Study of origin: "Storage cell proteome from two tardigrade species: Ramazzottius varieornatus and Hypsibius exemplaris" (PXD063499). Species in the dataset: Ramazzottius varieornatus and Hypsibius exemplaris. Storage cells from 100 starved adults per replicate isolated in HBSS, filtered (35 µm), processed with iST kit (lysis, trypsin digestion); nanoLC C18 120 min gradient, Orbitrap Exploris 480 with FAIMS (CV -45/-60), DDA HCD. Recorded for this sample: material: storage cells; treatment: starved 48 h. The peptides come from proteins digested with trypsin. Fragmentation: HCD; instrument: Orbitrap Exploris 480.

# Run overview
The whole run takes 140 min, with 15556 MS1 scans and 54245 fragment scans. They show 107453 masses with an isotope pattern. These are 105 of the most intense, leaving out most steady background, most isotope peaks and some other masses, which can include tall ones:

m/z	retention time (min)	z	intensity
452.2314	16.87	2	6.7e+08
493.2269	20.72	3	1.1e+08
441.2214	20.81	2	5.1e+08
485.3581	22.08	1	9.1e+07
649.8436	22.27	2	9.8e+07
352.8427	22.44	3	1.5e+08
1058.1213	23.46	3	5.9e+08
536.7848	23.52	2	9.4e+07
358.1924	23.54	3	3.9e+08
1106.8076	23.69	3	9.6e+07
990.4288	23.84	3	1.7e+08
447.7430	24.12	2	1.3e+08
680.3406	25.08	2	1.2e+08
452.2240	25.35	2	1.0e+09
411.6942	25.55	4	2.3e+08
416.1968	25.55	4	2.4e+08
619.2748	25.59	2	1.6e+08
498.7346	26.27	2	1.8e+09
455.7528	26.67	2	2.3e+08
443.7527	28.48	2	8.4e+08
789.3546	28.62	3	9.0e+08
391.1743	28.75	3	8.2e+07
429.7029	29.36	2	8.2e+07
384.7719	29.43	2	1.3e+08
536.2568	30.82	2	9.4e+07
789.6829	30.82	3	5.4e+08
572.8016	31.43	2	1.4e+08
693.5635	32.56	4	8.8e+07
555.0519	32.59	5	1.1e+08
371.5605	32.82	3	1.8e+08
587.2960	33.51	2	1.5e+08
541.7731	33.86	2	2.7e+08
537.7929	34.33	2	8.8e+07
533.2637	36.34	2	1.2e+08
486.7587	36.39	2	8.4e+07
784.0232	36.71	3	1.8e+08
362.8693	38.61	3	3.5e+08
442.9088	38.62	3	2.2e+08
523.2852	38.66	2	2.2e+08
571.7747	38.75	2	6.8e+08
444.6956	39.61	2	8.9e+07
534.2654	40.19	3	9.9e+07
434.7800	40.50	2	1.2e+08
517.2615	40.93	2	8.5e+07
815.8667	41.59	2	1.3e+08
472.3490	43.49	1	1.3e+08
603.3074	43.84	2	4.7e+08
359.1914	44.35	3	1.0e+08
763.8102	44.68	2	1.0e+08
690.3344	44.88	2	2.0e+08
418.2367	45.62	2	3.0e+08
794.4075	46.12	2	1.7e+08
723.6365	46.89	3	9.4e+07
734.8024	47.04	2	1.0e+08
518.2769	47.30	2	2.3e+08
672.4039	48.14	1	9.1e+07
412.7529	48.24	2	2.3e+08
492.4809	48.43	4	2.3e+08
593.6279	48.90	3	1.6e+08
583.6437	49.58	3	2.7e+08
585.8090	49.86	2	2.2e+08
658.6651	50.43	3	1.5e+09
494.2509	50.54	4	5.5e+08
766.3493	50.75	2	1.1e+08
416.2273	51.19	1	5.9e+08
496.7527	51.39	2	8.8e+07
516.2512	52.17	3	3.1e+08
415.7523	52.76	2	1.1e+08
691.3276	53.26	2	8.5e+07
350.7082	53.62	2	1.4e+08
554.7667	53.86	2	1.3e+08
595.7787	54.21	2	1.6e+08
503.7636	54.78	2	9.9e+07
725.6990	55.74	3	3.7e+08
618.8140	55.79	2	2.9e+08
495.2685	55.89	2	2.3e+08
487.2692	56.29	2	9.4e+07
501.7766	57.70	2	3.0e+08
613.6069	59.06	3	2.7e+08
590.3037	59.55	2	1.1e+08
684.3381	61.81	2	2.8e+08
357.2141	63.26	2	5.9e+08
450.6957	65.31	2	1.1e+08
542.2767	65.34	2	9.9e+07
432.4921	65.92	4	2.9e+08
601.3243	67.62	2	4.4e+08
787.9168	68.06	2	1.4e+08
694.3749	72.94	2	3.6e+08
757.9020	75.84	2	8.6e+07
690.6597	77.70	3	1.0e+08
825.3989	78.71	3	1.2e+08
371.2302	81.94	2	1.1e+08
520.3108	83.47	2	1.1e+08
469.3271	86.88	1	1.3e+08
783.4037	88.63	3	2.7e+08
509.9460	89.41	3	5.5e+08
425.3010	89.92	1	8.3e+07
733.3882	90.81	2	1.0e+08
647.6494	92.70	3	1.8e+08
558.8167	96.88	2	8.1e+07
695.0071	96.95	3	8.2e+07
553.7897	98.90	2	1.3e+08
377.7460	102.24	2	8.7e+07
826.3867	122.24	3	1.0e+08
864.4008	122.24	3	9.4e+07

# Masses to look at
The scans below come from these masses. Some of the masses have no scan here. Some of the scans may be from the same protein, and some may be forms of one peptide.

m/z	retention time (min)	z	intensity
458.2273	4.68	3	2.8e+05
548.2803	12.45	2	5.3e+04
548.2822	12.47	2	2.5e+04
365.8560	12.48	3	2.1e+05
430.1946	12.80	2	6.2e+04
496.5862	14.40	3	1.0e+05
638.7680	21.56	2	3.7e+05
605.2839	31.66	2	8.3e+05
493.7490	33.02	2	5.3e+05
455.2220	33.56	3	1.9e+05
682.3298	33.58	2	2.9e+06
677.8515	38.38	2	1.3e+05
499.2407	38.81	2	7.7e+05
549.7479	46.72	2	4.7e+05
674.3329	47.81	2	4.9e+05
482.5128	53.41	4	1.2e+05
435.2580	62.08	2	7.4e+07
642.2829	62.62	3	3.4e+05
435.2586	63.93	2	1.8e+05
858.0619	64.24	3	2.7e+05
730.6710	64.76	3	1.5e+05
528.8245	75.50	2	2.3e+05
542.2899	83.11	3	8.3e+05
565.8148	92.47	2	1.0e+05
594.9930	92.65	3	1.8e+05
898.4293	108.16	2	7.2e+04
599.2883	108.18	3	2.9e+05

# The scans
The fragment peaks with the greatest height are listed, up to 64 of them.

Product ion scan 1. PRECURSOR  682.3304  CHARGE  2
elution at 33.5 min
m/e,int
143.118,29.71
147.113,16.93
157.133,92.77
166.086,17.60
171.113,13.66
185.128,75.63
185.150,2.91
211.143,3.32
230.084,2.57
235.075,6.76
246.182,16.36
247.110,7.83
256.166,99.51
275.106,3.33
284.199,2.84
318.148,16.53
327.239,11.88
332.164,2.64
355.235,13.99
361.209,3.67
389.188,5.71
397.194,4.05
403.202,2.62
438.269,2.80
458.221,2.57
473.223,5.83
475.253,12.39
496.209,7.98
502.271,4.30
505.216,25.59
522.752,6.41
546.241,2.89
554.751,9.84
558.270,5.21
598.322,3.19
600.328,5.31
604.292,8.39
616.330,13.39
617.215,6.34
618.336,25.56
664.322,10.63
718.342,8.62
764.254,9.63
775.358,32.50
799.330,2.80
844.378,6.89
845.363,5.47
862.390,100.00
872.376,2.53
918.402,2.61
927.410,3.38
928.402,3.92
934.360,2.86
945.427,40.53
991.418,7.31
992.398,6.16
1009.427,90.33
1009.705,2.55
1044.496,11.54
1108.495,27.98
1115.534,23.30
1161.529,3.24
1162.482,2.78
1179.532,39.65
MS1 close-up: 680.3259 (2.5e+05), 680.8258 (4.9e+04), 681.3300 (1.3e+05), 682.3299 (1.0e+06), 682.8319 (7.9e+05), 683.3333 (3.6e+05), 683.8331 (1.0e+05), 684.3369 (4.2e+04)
First choice: AIAVM(ox)SGNENDVK (very strong)
Peak labels: 147.113 y1; 246.182 y2; 361.209 y3; 475.253 y4; 604.292 y5; 718.342 y6; 775.358 y7; 862.390 y8; 1009.427 y9; 505.216 y9++; 1108.495 y10; 554.751 y10++; 1179.532 y11; 185.128 b2; 256.166 b3; 355.235 b4; 502.271 b5; 458.221 y4-NH3; 844.378 y8-H2O; 845.363 y8-NH3; 945.427 y9-CH4SO; 991.418 y9-H2O; 992.398 y9-NH3; 496.209 y9-H2O++; 1044.496 y10-CH4SO; 522.752 y10-CH4SO++; 546.241 y10-NH3++; 1115.534 y11-CH4SO; 1161.529 y11-H2O; 438.269 b5-CH4SO; 872.376 b9-NH3; 157.133 a2; 327.239 a4; 143.118 internal AV-CO; 171.113 internal AV; 235.075 internal M(ox)S; 247.110 internal VM(ox); 284.199 internal IAV; 318.148 internal AVM(ox)

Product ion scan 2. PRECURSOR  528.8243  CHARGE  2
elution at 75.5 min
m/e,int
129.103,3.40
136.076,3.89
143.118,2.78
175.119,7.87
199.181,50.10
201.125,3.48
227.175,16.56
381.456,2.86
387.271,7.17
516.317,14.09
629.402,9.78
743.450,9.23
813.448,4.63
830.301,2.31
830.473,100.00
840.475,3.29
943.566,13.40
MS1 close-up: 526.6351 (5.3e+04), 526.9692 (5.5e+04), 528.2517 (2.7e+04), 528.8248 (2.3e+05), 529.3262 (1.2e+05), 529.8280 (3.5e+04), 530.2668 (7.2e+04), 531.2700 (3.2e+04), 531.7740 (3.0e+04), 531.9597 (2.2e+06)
First choice: LLSNLEIVR (very strong)
Peak labels: 175.119 y1; 387.271 y3; 516.317 y4; 629.402 y5; 743.450 y6; 830.473 y7; 943.566 y8; 227.175 b2; 813.448 y7-NH3; 199.181 a2; 201.125 internal LS

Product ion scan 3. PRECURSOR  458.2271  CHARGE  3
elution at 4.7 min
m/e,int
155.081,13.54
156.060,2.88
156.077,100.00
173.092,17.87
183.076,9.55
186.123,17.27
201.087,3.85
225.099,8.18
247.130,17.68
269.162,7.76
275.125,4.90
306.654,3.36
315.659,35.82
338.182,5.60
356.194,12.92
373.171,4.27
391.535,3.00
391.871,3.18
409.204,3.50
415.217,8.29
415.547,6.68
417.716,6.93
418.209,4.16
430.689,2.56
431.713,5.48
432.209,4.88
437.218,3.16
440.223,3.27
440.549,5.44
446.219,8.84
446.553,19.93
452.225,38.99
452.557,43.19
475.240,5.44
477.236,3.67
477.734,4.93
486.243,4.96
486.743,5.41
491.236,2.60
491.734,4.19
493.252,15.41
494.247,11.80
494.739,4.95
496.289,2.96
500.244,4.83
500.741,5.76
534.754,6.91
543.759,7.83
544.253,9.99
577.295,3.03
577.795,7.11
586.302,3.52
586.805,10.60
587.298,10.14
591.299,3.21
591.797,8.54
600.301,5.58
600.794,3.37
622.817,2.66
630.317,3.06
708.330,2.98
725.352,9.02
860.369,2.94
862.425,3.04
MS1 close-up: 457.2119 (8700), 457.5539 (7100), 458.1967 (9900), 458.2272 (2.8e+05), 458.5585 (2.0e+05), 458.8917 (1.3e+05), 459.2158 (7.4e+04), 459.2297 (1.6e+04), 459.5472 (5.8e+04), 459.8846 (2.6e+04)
First choice: EAGKKNDHHSIH (very strong)
Peak labels: 156.077 y1; 269.162 y2; 356.194 y3; 493.252 y4; 247.130 y4++; 630.317 y5; 315.659 y5++; 373.171 y6++; 494.247 y8++; 586.805 y10++; 391.535 y10+++; 415.217 y11+++; 201.087 b2; 338.182 y3-H2O; 475.240 y4-H2O; 306.654 y5-H2O++; 577.795 y10-H2O++; 183.076 b2-H2O; 496.289 b5-H2O; 725.352 b7-H2O; 862.425 b8-H2O; 431.713 b8-H2O++; 432.209 b8-NH3++; 500.244 b9-H2O++; 500.741 b9-NH3++; 543.759 b10-H2O++; 544.253 b10-NH3++; 600.301 b11-H2O++; 600.794 b11-NH3++; 173.092 a2; 452.225 precursor-H2O+++; 452.557 precursor-NH3+++; 186.123 internal GK; 225.099 internal HS; 275.125 internal HH; 391.871 y10+++ isotope

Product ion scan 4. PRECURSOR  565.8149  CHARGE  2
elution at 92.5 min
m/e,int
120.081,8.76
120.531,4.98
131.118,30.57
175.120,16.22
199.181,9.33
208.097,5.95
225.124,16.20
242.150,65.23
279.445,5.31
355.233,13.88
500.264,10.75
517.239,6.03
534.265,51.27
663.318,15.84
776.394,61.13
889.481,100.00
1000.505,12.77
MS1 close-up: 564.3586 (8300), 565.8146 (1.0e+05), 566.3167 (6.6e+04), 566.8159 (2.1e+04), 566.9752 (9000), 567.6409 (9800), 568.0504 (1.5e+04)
First choice: LQLLEPFDR (very strong)
Peak labels: 175.120 y1; 534.265 y4; 663.318 y5; 776.394 y6; 889.481 y7; 242.150 b2; 355.233 b3; 517.239 y4-NH3; 1000.505 y8-NH3; 500.264 y8-H2O++; 225.124 b2-NH3; 120.081 immonium F

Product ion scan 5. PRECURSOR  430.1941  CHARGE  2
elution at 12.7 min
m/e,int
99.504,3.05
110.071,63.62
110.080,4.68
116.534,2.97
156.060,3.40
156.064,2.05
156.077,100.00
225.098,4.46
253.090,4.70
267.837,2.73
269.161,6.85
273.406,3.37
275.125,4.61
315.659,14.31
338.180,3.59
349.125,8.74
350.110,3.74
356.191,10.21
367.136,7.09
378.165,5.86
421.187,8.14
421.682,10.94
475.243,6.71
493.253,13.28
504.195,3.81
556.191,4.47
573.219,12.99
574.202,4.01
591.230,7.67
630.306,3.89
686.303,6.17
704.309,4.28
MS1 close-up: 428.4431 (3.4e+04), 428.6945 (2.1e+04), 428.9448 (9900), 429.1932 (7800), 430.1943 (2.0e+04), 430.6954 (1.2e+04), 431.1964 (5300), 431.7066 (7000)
Relative to scan 3, the neutral mass is about 513.29 Da lighter. The peaks in common include scan 3's y1, y2, y3, y4, y5 and y5++.
First choice: NDHHSIH (very strong)
Peak labels: 156.077 y1; 269.161 y2; 356.191 y3; 493.253 y4; 630.306 y5; 315.659 y5++; 367.136 b3; 504.195 b4; 591.230 b5; 704.309 b6; 338.180 y3-H2O; 475.243 y4-H2O; 349.125 b3-H2O; 350.110 b3-NH3; 573.219 b5-H2O; 574.202 b5-NH3; 686.303 b6-H2O; 421.187 precursor-H2O++; 421.682 precursor-NH3++; 225.098 internal HS; 253.090 internal DH; 275.125 internal HH; 110.071 immonium H

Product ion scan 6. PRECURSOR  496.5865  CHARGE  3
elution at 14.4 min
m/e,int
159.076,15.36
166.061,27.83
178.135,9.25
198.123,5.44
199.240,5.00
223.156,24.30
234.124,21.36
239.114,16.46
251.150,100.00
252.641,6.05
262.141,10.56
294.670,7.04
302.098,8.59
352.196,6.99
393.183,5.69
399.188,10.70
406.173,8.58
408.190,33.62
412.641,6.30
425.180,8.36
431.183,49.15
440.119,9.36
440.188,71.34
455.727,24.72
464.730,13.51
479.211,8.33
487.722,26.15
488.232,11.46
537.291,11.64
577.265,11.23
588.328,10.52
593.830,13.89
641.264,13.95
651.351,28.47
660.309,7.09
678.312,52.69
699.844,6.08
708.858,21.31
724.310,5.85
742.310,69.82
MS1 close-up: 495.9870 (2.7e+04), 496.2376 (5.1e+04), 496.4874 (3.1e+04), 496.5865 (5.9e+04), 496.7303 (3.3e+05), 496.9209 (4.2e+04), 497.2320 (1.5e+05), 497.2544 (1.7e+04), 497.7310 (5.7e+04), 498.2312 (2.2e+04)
First choice: no confident match

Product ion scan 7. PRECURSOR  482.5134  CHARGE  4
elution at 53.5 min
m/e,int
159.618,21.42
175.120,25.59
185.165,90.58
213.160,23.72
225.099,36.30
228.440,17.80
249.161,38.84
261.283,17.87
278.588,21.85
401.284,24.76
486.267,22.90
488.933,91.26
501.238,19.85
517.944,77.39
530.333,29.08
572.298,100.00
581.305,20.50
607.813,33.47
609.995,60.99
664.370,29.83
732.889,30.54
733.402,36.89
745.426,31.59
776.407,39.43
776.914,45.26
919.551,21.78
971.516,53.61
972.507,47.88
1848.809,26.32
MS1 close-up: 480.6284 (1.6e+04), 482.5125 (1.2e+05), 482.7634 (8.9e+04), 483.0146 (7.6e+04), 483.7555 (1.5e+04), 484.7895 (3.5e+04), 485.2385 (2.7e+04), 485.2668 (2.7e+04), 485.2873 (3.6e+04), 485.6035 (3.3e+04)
First choice: VLYSHLDKPESQEIIR (very strong)
Peak labels: 175.120 y1; 401.284 y3; 530.333 y4; 745.426 y6; 971.516 y8; 486.267 y8++; 607.813 y10++; 664.370 y11++; 732.889 y12++; 488.933 y12+++; 776.407 y13++; 517.944 y13+++; 572.298 y14+++; 609.995 y15+++; 213.160 b2; 185.165 a2; 225.099 internal SH; 776.914 y13++ isotope

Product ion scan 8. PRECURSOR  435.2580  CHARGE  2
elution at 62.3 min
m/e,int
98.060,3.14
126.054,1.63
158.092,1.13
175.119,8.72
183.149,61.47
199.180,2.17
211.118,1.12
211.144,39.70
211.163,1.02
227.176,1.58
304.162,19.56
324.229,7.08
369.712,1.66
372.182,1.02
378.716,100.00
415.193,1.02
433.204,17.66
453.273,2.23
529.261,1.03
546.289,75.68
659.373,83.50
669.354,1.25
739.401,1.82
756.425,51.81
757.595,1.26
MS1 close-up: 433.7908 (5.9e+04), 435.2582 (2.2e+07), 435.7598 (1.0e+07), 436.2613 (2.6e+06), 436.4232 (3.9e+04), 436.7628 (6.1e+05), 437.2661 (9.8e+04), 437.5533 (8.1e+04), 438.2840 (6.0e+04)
First choice: LPLLEER (very weak); or IPILEER (very weak); or LPIIEER (very weak)
Mass alone cannot separate the I and L versions.
Peak labels under the best match: 175.119 y1; 304.162 y2; 433.204 y3; 546.289 y4; 659.373 y5; 756.425 y6; 378.716 y6++; 211.144 b2; 324.229 b3; 158.092 y1-NH3; 415.193 y3-H2O; 529.261 y4-NH3; 739.401 y6-NH3; 369.712 y6-H2O++; 183.149 a2; 199.180 internal LL-CO; 227.176 internal LL; 453.273 internal PLLE

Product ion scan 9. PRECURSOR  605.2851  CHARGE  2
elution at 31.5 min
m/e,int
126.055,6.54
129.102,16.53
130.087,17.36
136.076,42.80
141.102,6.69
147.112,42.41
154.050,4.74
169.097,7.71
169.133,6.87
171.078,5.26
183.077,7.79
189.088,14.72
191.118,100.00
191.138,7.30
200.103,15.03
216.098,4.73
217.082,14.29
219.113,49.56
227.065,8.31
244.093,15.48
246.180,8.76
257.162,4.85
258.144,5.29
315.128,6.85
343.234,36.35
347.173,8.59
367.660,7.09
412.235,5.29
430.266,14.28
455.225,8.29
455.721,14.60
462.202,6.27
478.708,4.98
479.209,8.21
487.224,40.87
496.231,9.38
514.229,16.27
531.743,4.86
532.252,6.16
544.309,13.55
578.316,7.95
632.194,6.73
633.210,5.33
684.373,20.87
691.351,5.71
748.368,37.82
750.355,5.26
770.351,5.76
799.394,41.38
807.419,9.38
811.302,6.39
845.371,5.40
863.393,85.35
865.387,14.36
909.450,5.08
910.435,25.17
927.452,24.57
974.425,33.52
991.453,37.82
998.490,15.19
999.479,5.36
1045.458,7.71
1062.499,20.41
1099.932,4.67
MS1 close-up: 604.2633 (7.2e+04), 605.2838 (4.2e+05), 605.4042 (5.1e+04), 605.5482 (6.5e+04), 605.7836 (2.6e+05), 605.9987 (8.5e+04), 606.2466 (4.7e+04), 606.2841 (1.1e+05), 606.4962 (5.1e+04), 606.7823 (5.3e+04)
First choice: FAQDGM(ox)NSPVK (very strong)
Peak labels: 147.112 y1; 246.180 y2; 343.234 y3; 430.266 y4; 544.309 y5; 691.351 y6; 748.368 y7; 863.393 y8; 991.453 y9; 496.231 y9++; 1062.499 y10; 531.743 y10++; 219.113 b2; 347.173 b3; 462.202 b4; 129.102 y1-H2O; 130.087 y1-NH3; 684.373 y7-CH4SO; 799.394 y8-CH4SO; 845.371 y8-H2O; 927.452 y9-CH4SO; 974.425 y9-NH3; 487.224 y9-H2O++; 998.490 y10-CH4SO; 1045.458 b10-H2O; 191.118 a2; 200.103 internal AQ; 216.098 internal QD-CO; 244.093 internal QD; 315.128 internal AQD

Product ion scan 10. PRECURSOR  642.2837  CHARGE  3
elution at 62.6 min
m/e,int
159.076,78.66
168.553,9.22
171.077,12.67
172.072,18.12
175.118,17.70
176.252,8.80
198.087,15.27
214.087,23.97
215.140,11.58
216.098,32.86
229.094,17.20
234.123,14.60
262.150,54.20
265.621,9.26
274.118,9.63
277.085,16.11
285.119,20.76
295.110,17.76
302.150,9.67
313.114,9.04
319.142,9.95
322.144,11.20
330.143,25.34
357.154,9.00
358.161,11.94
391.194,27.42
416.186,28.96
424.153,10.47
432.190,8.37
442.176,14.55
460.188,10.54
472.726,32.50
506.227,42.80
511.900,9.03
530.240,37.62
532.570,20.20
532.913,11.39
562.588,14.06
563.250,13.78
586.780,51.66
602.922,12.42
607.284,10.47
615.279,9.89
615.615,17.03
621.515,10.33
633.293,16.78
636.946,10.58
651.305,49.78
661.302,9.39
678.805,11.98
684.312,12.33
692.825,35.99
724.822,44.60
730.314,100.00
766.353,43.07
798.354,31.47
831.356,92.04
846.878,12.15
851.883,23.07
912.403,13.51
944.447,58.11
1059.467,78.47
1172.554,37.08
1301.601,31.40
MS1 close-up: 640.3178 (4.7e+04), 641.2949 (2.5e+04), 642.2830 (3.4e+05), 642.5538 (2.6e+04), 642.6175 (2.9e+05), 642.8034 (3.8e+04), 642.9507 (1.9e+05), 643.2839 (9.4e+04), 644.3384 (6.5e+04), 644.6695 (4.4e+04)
First choice: TGGNFM(ox)ELDLTSHDESR (very strong)
Peak labels: 175.118 y1; 262.150 y2; 391.194 y3; 506.227 y4; 322.144 y5++; 730.314 y6; 831.356 y7; 416.186 y7++; 944.447 y8; 472.726 y8++; 1059.467 y9; 530.240 y9++; 1172.554 y10; 586.780 y10++; 1301.601 y11; 651.305 y11++; 724.822 y12++; 798.354 y13++; 912.403 y16++; 159.076 b2; 216.098 b3; 330.143 b4; 692.825 y12-CH4SO++; 766.353 y13-CH4SO++; 198.087 b3-H2O; 313.114 b4-NH3; 460.188 b5-NH3; 172.072 internal GN; 215.140 internal LT; 229.094 internal GGN; 277.085 internal M(ox)E; 295.110 internal FM(ox); 319.142 internal GNF; 358.161 internal ELD; 424.153 internal FM(ox)E

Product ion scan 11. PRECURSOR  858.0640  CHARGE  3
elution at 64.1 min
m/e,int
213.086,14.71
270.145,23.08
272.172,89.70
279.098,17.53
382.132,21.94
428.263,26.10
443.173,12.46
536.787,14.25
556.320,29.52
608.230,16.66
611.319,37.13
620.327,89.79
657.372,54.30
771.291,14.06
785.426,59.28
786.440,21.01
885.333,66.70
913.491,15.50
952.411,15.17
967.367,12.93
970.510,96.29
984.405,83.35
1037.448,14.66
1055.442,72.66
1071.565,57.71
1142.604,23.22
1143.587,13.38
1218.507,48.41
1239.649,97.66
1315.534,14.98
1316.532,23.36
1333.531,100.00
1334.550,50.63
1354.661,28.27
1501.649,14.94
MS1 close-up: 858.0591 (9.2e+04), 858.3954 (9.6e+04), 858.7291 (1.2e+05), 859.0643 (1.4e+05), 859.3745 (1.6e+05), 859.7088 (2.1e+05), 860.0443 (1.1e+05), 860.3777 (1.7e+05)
First choice: EDHPEYNVAYDPATGQQTGAGVPR (very strong)
Peak labels: 272.172 y2; 428.263 y4; 556.320 y6; 657.372 y7; 785.426 y8; 913.491 y9; 970.510 y10; 1071.565 y11; 1142.604 y12; 1239.649 y13; 620.327 y13++; 1354.661 y14; 382.132 b3; 608.230 b5; 771.291 b6; 885.333 b7; 443.173 b7++; 984.405 b8; 1055.442 b9; 1218.507 b10; 1333.531 b11; 1501.649 b13; 1037.448 b19++; 270.145 y6-NH3++; 611.319 y13-H2O++; 967.367 b8-NH3; 1315.534 b11-H2O; 1316.532 b11-NH3; 213.086 internal DP; 279.098 internal YD

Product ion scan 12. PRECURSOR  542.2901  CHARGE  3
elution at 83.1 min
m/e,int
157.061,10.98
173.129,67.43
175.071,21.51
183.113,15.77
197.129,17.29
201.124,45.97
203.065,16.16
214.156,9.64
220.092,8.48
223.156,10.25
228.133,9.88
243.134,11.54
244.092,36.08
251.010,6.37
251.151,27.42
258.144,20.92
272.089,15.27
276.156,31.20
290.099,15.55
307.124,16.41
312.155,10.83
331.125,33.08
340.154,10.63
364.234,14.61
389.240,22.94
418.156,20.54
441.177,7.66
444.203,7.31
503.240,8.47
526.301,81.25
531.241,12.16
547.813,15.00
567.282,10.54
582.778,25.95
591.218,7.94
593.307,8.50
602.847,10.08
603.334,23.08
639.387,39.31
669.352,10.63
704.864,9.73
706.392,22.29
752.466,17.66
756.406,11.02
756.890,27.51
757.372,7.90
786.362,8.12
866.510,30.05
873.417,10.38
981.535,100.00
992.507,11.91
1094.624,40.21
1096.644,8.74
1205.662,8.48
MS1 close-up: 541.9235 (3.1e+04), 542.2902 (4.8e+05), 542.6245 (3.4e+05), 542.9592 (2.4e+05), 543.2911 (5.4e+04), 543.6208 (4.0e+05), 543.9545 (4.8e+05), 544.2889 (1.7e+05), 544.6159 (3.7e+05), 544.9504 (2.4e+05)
First choice: ISSDQIDNLIHIEK (very strong)
Peak labels: 276.156 y2; 389.240 y3; 526.301 y4; 639.387 y5; 752.466 y6; 866.510 y7; 981.535 y8; 1094.624 y9; 547.813 y9++; 669.352 y11++; 201.124 b2; 531.241 b5; 258.144 y2-H2O; 1205.662 y10-NH3; 603.334 y10-NH3++; 183.113 b2-H2O; 173.129 a2; 157.061 internal SS-H2O; 175.071 internal SS; 203.065 internal SD; 223.156 internal IH-CO; 228.133 internal NL; 243.134 internal IE; 244.092 internal DQ; 251.151 internal IH; 272.089 internal SSD-H2O; 290.099 internal SSD; 331.125 internal SDQ; 364.234 internal LIH; 418.156 internal SSDQ

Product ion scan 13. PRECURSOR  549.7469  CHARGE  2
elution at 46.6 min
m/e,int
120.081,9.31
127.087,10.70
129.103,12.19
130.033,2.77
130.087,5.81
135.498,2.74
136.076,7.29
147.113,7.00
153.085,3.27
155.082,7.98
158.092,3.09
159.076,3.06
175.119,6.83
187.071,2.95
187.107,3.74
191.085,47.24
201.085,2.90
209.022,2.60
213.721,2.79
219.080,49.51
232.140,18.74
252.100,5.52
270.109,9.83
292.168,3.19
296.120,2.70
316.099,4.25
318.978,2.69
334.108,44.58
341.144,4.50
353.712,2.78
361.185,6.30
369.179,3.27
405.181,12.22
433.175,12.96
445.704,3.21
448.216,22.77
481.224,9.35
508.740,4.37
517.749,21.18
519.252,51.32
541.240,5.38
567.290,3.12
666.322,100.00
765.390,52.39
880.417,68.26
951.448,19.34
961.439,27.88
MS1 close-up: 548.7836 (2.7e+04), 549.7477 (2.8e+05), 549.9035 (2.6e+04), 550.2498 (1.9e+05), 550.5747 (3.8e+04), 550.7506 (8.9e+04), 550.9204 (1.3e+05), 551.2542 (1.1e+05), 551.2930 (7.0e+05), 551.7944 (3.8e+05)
First choice: M(ox)ADVFASEGR (very strong)
Peak labels: 175.119 y1; 232.140 y2; 361.185 y3; 448.216 y4; 519.252 y5; 666.322 y6; 765.390 y7; 880.417 y8; 951.448 y9; 219.080 b2; 334.108 b3; 433.175 b4; 158.092 y1-NH3; 155.082 b2-CH4SO; 270.109 b3-CH4SO; 316.099 b3-H2O; 369.179 b4-CH4SO; 191.085 a2; 405.181 a4; 517.749 precursor-CH4SO++; 541.240 precursor-NH3++; 159.076 internal AS; 187.071 internal AD; 120.081 immonium F

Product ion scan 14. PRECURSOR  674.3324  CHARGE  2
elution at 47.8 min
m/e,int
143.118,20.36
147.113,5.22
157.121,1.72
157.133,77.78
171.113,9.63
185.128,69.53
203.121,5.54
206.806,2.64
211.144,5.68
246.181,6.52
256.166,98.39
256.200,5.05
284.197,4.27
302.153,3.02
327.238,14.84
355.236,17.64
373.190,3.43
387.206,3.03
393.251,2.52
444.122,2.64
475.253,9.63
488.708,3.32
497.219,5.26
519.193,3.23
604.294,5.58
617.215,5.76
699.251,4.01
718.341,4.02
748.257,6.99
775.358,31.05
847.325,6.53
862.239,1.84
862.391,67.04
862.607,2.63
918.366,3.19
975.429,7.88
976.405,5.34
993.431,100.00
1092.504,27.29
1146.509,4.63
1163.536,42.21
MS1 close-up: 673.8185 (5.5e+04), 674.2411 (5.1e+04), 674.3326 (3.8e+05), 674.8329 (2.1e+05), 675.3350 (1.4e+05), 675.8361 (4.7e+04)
Against scan 1, this peptide measures about 16.00 Da lighter. Recurring here: that scan's b4, y1, y2, y4, y5, y6, y7 and y8. Shifted by that mass, divided by the ion's charge: scan 1's y9 to 993.431, y9++ to 497.219, y10 to 1092.504, y11 to 1163.536.
First choice: AIAVMSGNENDVK (very strong)
Peak labels: 147.113 y1; 246.181 y2; 475.253 y4; 604.294 y5; 718.341 y6; 775.358 y7; 862.391 y8; 993.431 y9; 497.219 y9++; 1092.504 y10; 1163.536 y11; 185.128 b2; 256.166 b3; 355.236 b4; 975.429 y9-H2O; 976.405 y9-NH3; 488.708 y9-NH3++; 1146.509 y11-NH3; 157.133 a2; 327.238 a4; 143.118 internal AV-CO; 171.113 internal AV; 284.197 internal IAV; 302.153 internal AVM

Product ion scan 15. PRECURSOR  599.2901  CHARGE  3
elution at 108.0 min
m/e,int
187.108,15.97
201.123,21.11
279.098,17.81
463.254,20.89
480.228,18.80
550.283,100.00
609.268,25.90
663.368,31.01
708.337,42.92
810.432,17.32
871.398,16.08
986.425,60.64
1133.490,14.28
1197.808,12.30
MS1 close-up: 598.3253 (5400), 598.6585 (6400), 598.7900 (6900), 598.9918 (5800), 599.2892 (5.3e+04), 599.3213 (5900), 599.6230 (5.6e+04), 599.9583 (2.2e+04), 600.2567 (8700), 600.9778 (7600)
First choice: DINHEVYDFLSSASAK (very strong)
Peak labels: 463.254 y5; 550.283 y6; 663.368 y7; 810.432 y8; 480.228 b4; 609.268 b5; 708.337 b6; 871.398 b7; 986.425 b8; 1133.490 b9; 201.123 a2; 279.098 internal YD

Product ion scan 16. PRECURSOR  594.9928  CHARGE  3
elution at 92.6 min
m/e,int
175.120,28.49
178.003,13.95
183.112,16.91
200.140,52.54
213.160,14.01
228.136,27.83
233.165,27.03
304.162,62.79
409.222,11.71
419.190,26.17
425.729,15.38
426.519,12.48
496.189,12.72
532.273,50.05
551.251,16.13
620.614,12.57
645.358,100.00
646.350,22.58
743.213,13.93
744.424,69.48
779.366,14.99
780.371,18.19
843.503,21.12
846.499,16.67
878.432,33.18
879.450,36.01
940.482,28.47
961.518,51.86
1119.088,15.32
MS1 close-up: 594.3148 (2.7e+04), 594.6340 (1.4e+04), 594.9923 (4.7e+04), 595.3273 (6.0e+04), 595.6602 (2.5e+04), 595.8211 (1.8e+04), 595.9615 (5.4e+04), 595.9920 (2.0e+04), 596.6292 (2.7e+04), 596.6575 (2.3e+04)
First choice: IAQQLGAEEVVLLDER (strong)
Peak labels: 175.120 y1; 304.162 y2; 419.190 y3; 532.273 y4; 645.358 y5; 744.424 y6; 843.503 y7; 940.482 b9; 213.160 internal VL

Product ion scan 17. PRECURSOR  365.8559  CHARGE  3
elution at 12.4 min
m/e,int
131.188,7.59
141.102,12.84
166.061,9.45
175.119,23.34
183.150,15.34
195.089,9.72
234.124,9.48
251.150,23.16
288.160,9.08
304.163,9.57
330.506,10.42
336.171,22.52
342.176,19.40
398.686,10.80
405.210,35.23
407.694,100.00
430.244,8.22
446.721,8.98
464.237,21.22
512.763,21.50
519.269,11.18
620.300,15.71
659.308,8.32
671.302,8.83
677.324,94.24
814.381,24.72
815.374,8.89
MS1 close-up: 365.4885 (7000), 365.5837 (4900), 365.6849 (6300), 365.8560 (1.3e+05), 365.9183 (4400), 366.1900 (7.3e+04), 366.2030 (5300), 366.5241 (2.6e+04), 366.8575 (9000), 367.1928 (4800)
First choice: APLHGGGTTER (very strong)
Peak labels: 175.119 y1; 304.163 y2; 405.210 y3; 620.300 y6; 677.324 y7; 814.381 y8; 407.694 y8++; 464.237 y9++; 512.763 y10++; 342.176 y10+++; 659.308 y7-H2O; 398.686 y8-H2O++; 141.102 a2; 195.089 internal HG; 251.150 internal LH; 519.269 internal PLHGGG

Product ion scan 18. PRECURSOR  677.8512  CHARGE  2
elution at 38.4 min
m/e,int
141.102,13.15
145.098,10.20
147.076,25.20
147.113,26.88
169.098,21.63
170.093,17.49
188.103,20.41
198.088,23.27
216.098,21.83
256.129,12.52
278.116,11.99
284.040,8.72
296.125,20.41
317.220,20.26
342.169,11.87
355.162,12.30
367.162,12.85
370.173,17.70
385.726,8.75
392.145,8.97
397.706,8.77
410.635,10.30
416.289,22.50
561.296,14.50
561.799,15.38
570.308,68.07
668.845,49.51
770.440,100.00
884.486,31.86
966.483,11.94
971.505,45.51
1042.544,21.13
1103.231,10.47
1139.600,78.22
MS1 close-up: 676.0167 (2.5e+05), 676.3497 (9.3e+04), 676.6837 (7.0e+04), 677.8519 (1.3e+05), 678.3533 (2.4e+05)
First choice: QSPASNPQEVGIK (very strong)
Peak labels: 147.113 y1; 317.220 y3; 416.289 y4; 770.440 y7; 385.726 y7++; 884.486 y8; 971.505 y9; 1042.544 y10; 1139.600 y11; 570.308 y11++; 216.098 b2; 561.296 y11-H2O++; 561.799 y11-NH3++; 198.088 b2-H2O; 296.125 b3-NH3; 367.162 b4-NH3; 188.103 a2; 668.845 precursor-H2O++; 141.102 internal PA-CO; 169.098 internal PA; 256.129 internal SPA; 355.162 internal PQE; 370.173 internal PASN

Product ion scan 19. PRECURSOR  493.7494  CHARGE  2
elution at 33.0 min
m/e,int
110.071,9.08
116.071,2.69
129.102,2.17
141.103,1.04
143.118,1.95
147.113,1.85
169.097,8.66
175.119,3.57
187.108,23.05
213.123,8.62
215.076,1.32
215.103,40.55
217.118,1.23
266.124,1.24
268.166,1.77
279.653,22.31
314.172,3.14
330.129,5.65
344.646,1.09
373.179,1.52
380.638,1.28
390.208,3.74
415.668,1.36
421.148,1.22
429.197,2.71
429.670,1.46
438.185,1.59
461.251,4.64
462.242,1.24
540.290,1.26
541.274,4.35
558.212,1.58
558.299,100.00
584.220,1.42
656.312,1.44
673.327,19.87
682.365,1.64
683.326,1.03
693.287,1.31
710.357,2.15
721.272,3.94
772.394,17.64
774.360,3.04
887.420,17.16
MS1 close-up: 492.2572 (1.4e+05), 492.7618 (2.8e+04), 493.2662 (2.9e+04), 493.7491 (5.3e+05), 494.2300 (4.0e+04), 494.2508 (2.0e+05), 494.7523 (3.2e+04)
First choice: VDVDPASQR (very strong)
Peak labels: 175.119 y1; 390.208 y3; 461.251 y4; 558.299 y5; 279.653 y5++; 673.327 y6; 772.394 y7; 887.420 y8; 215.103 b2; 314.172 b3; 429.197 b4; 373.179 y3-NH3; 540.290 y5-H2O; 541.274 y5-NH3; 187.108 a2; 141.103 internal PA-CO; 169.097 internal PA; 330.129 internal DVD

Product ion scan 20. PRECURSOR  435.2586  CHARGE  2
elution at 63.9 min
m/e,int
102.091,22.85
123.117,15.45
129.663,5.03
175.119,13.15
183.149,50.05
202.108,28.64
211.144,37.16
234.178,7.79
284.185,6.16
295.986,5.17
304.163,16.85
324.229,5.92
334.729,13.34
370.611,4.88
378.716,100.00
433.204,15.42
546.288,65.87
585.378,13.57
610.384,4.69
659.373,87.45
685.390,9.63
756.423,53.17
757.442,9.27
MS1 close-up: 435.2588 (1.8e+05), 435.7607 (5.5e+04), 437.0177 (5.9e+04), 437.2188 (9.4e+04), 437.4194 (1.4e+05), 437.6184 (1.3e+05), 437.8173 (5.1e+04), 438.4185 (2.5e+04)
First choice: LPLLEER (very weak); or IPILEER (very weak); or LPIIEER (very weak)
Mass alone cannot separate the I and L versions.
Peak labels under the best match: 175.119 y1; 304.163 y2; 433.204 y3; 546.288 y4; 659.373 y5; 756.423 y6; 378.716 y6++; 211.144 b2; 324.229 b3; 183.149 a2

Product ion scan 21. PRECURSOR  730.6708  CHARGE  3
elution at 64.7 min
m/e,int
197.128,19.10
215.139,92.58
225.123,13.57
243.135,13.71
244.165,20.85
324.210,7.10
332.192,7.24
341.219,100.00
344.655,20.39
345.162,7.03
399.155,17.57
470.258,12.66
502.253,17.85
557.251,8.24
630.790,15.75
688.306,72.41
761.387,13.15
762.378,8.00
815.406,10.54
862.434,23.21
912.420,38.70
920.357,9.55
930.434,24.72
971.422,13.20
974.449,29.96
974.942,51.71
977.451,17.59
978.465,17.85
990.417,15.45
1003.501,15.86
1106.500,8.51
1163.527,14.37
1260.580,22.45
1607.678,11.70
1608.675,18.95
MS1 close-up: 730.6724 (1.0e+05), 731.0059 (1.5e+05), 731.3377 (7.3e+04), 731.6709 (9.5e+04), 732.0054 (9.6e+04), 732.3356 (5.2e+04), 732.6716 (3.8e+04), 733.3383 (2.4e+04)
First choice: ELPDRGFDPGEDTYQEPPK (very strong)
Peak labels: 244.165 y2; 341.219 y3; 470.258 y4; 761.387 y6; 862.434 y7; 977.451 y8; 1106.500 y9; 1163.527 y10; 1260.580 y11; 630.790 y11++; 688.306 y12++; 974.449 y17++; 243.135 b2; 815.406 b7; 930.434 b8; 225.123 b2-H2O; 912.420 b8-H2O; 215.139 a2; 399.155 internal DPGE; 974.942 y17++ isotope

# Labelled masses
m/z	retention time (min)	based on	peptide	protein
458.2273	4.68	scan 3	EAGKKNDHHSIH	Uncharacterized protein (A0A1D1USU5)
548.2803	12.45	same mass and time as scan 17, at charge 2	APLHGGGTTER	Uncharacterized protein (A0A1D1UGX9)
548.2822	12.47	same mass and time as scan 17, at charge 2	APLHGGGTTER	Uncharacterized protein (A0A1D1UGX9)
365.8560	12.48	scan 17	APLHGGGTTER	Uncharacterized protein (A0A1D1UGX9)
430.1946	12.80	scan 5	NDHHSIH	Uncharacterized protein (A0A1D1USU5)
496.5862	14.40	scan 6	unknown	-
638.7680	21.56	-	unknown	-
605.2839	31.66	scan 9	FAQDGM(ox)NSPVK	SOD_CuZN7 (A0A1D1UTE0)
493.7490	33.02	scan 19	VDVDPASQR	Aconitate hydratase, mitochondrial (A0A1D1VN69)
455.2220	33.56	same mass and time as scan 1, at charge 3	AIAVM(ox)SGNENDVK	SOD_CuZN7 (A0A1D1UTE0)
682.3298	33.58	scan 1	AIAVM(ox)SGNENDVK	SOD_CuZN7 (A0A1D1UTE0)
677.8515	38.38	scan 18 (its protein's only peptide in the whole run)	QSPASNPQEVGIK	Uncharacterized protein (A0A1D1VZU3) (rests on one peptide)
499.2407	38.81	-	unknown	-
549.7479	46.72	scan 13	M(ox)ADVFASEGR	Aconitate hydratase, mitochondrial (A0A1D1VN69)
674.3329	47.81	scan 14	AIAVMSGNENDVK	SOD_CuZN7 (A0A1D1UTE0)
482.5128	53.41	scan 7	VLYSHLDKPESQEIIR	Aconitate hydratase, mitochondrial (A0A1D1VN69)
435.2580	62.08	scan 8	LPLLEER (I or L uncertain)	Uncharacterized protein (A0A1D1USU5)
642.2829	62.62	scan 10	TGGNFM(ox)ELDLTSHDESR	Uncharacterized protein (A0A1D1UGX9)
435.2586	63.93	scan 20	LPLLEER (I or L uncertain)	Uncharacterized protein (A0A1D1USU5)
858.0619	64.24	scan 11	EDHPEYNVAYDPATGQQTGAGVPR	Uncharacterized protein (A0A1D1UGX9)
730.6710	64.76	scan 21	ELPDRGFDPGEDTYQEPPK	Aconitate hydratase, mitochondrial (A0A1D1VN69)
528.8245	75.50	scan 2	LLSNLEIVR	Aconitate hydratase, mitochondrial (A0A1D1VN69)
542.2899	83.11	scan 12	ISSDQIDNLIHIEK	Uncharacterized protein (A0A1D1UGX9)
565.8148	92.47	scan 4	LQLLEPFDR	Aconitate hydratase, mitochondrial (A0A1D1VN69)
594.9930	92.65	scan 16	IAQQLGAEEVVLLDER	Enoyl reductase (ER) domain-containing protein (A0A1D1UG59)
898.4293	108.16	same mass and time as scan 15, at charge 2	DINHEVYDFLSSASAK	Aconitate hydratase, mitochondrial (A0A1D1VN69)
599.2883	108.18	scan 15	DINHEVYDFLSSASAK	Aconitate hydratase, mitochondrial (A0A1D1VN69)

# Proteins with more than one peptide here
- Scans 1, 9 and 14: 2 peptides of SOD_CuZN7 (RvY_04934-1, A0A1D1UTE0). These scans cover residues 63-75 and 80-90 of its 102 residues.
- Scans 2, 4, 7, 13, 15, 19 and 21: 7 peptides of Aconitate hydratase, mitochondrial (RvY_13534-1, A0A1D1VN69). These scans cover residues 48-56, 69-84, 145-160, 532-550, 559-576 and 778-787 of its 792 residues.
- Scans 3, 5, 8 and 20: 3 peptides of Uncharacterized protein (RvY_01982-1, A0A1D1USU5). These scans cover residues 20-26 and 192-203 of its 203 residues.
- Scans 10, 11, 12 and 17: 4 peptides of Uncharacterized protein (RvY_01599-1, A0A1D1UGX9). These scans cover residues 30-53, 290-300 and 335-365 of its 399 residues.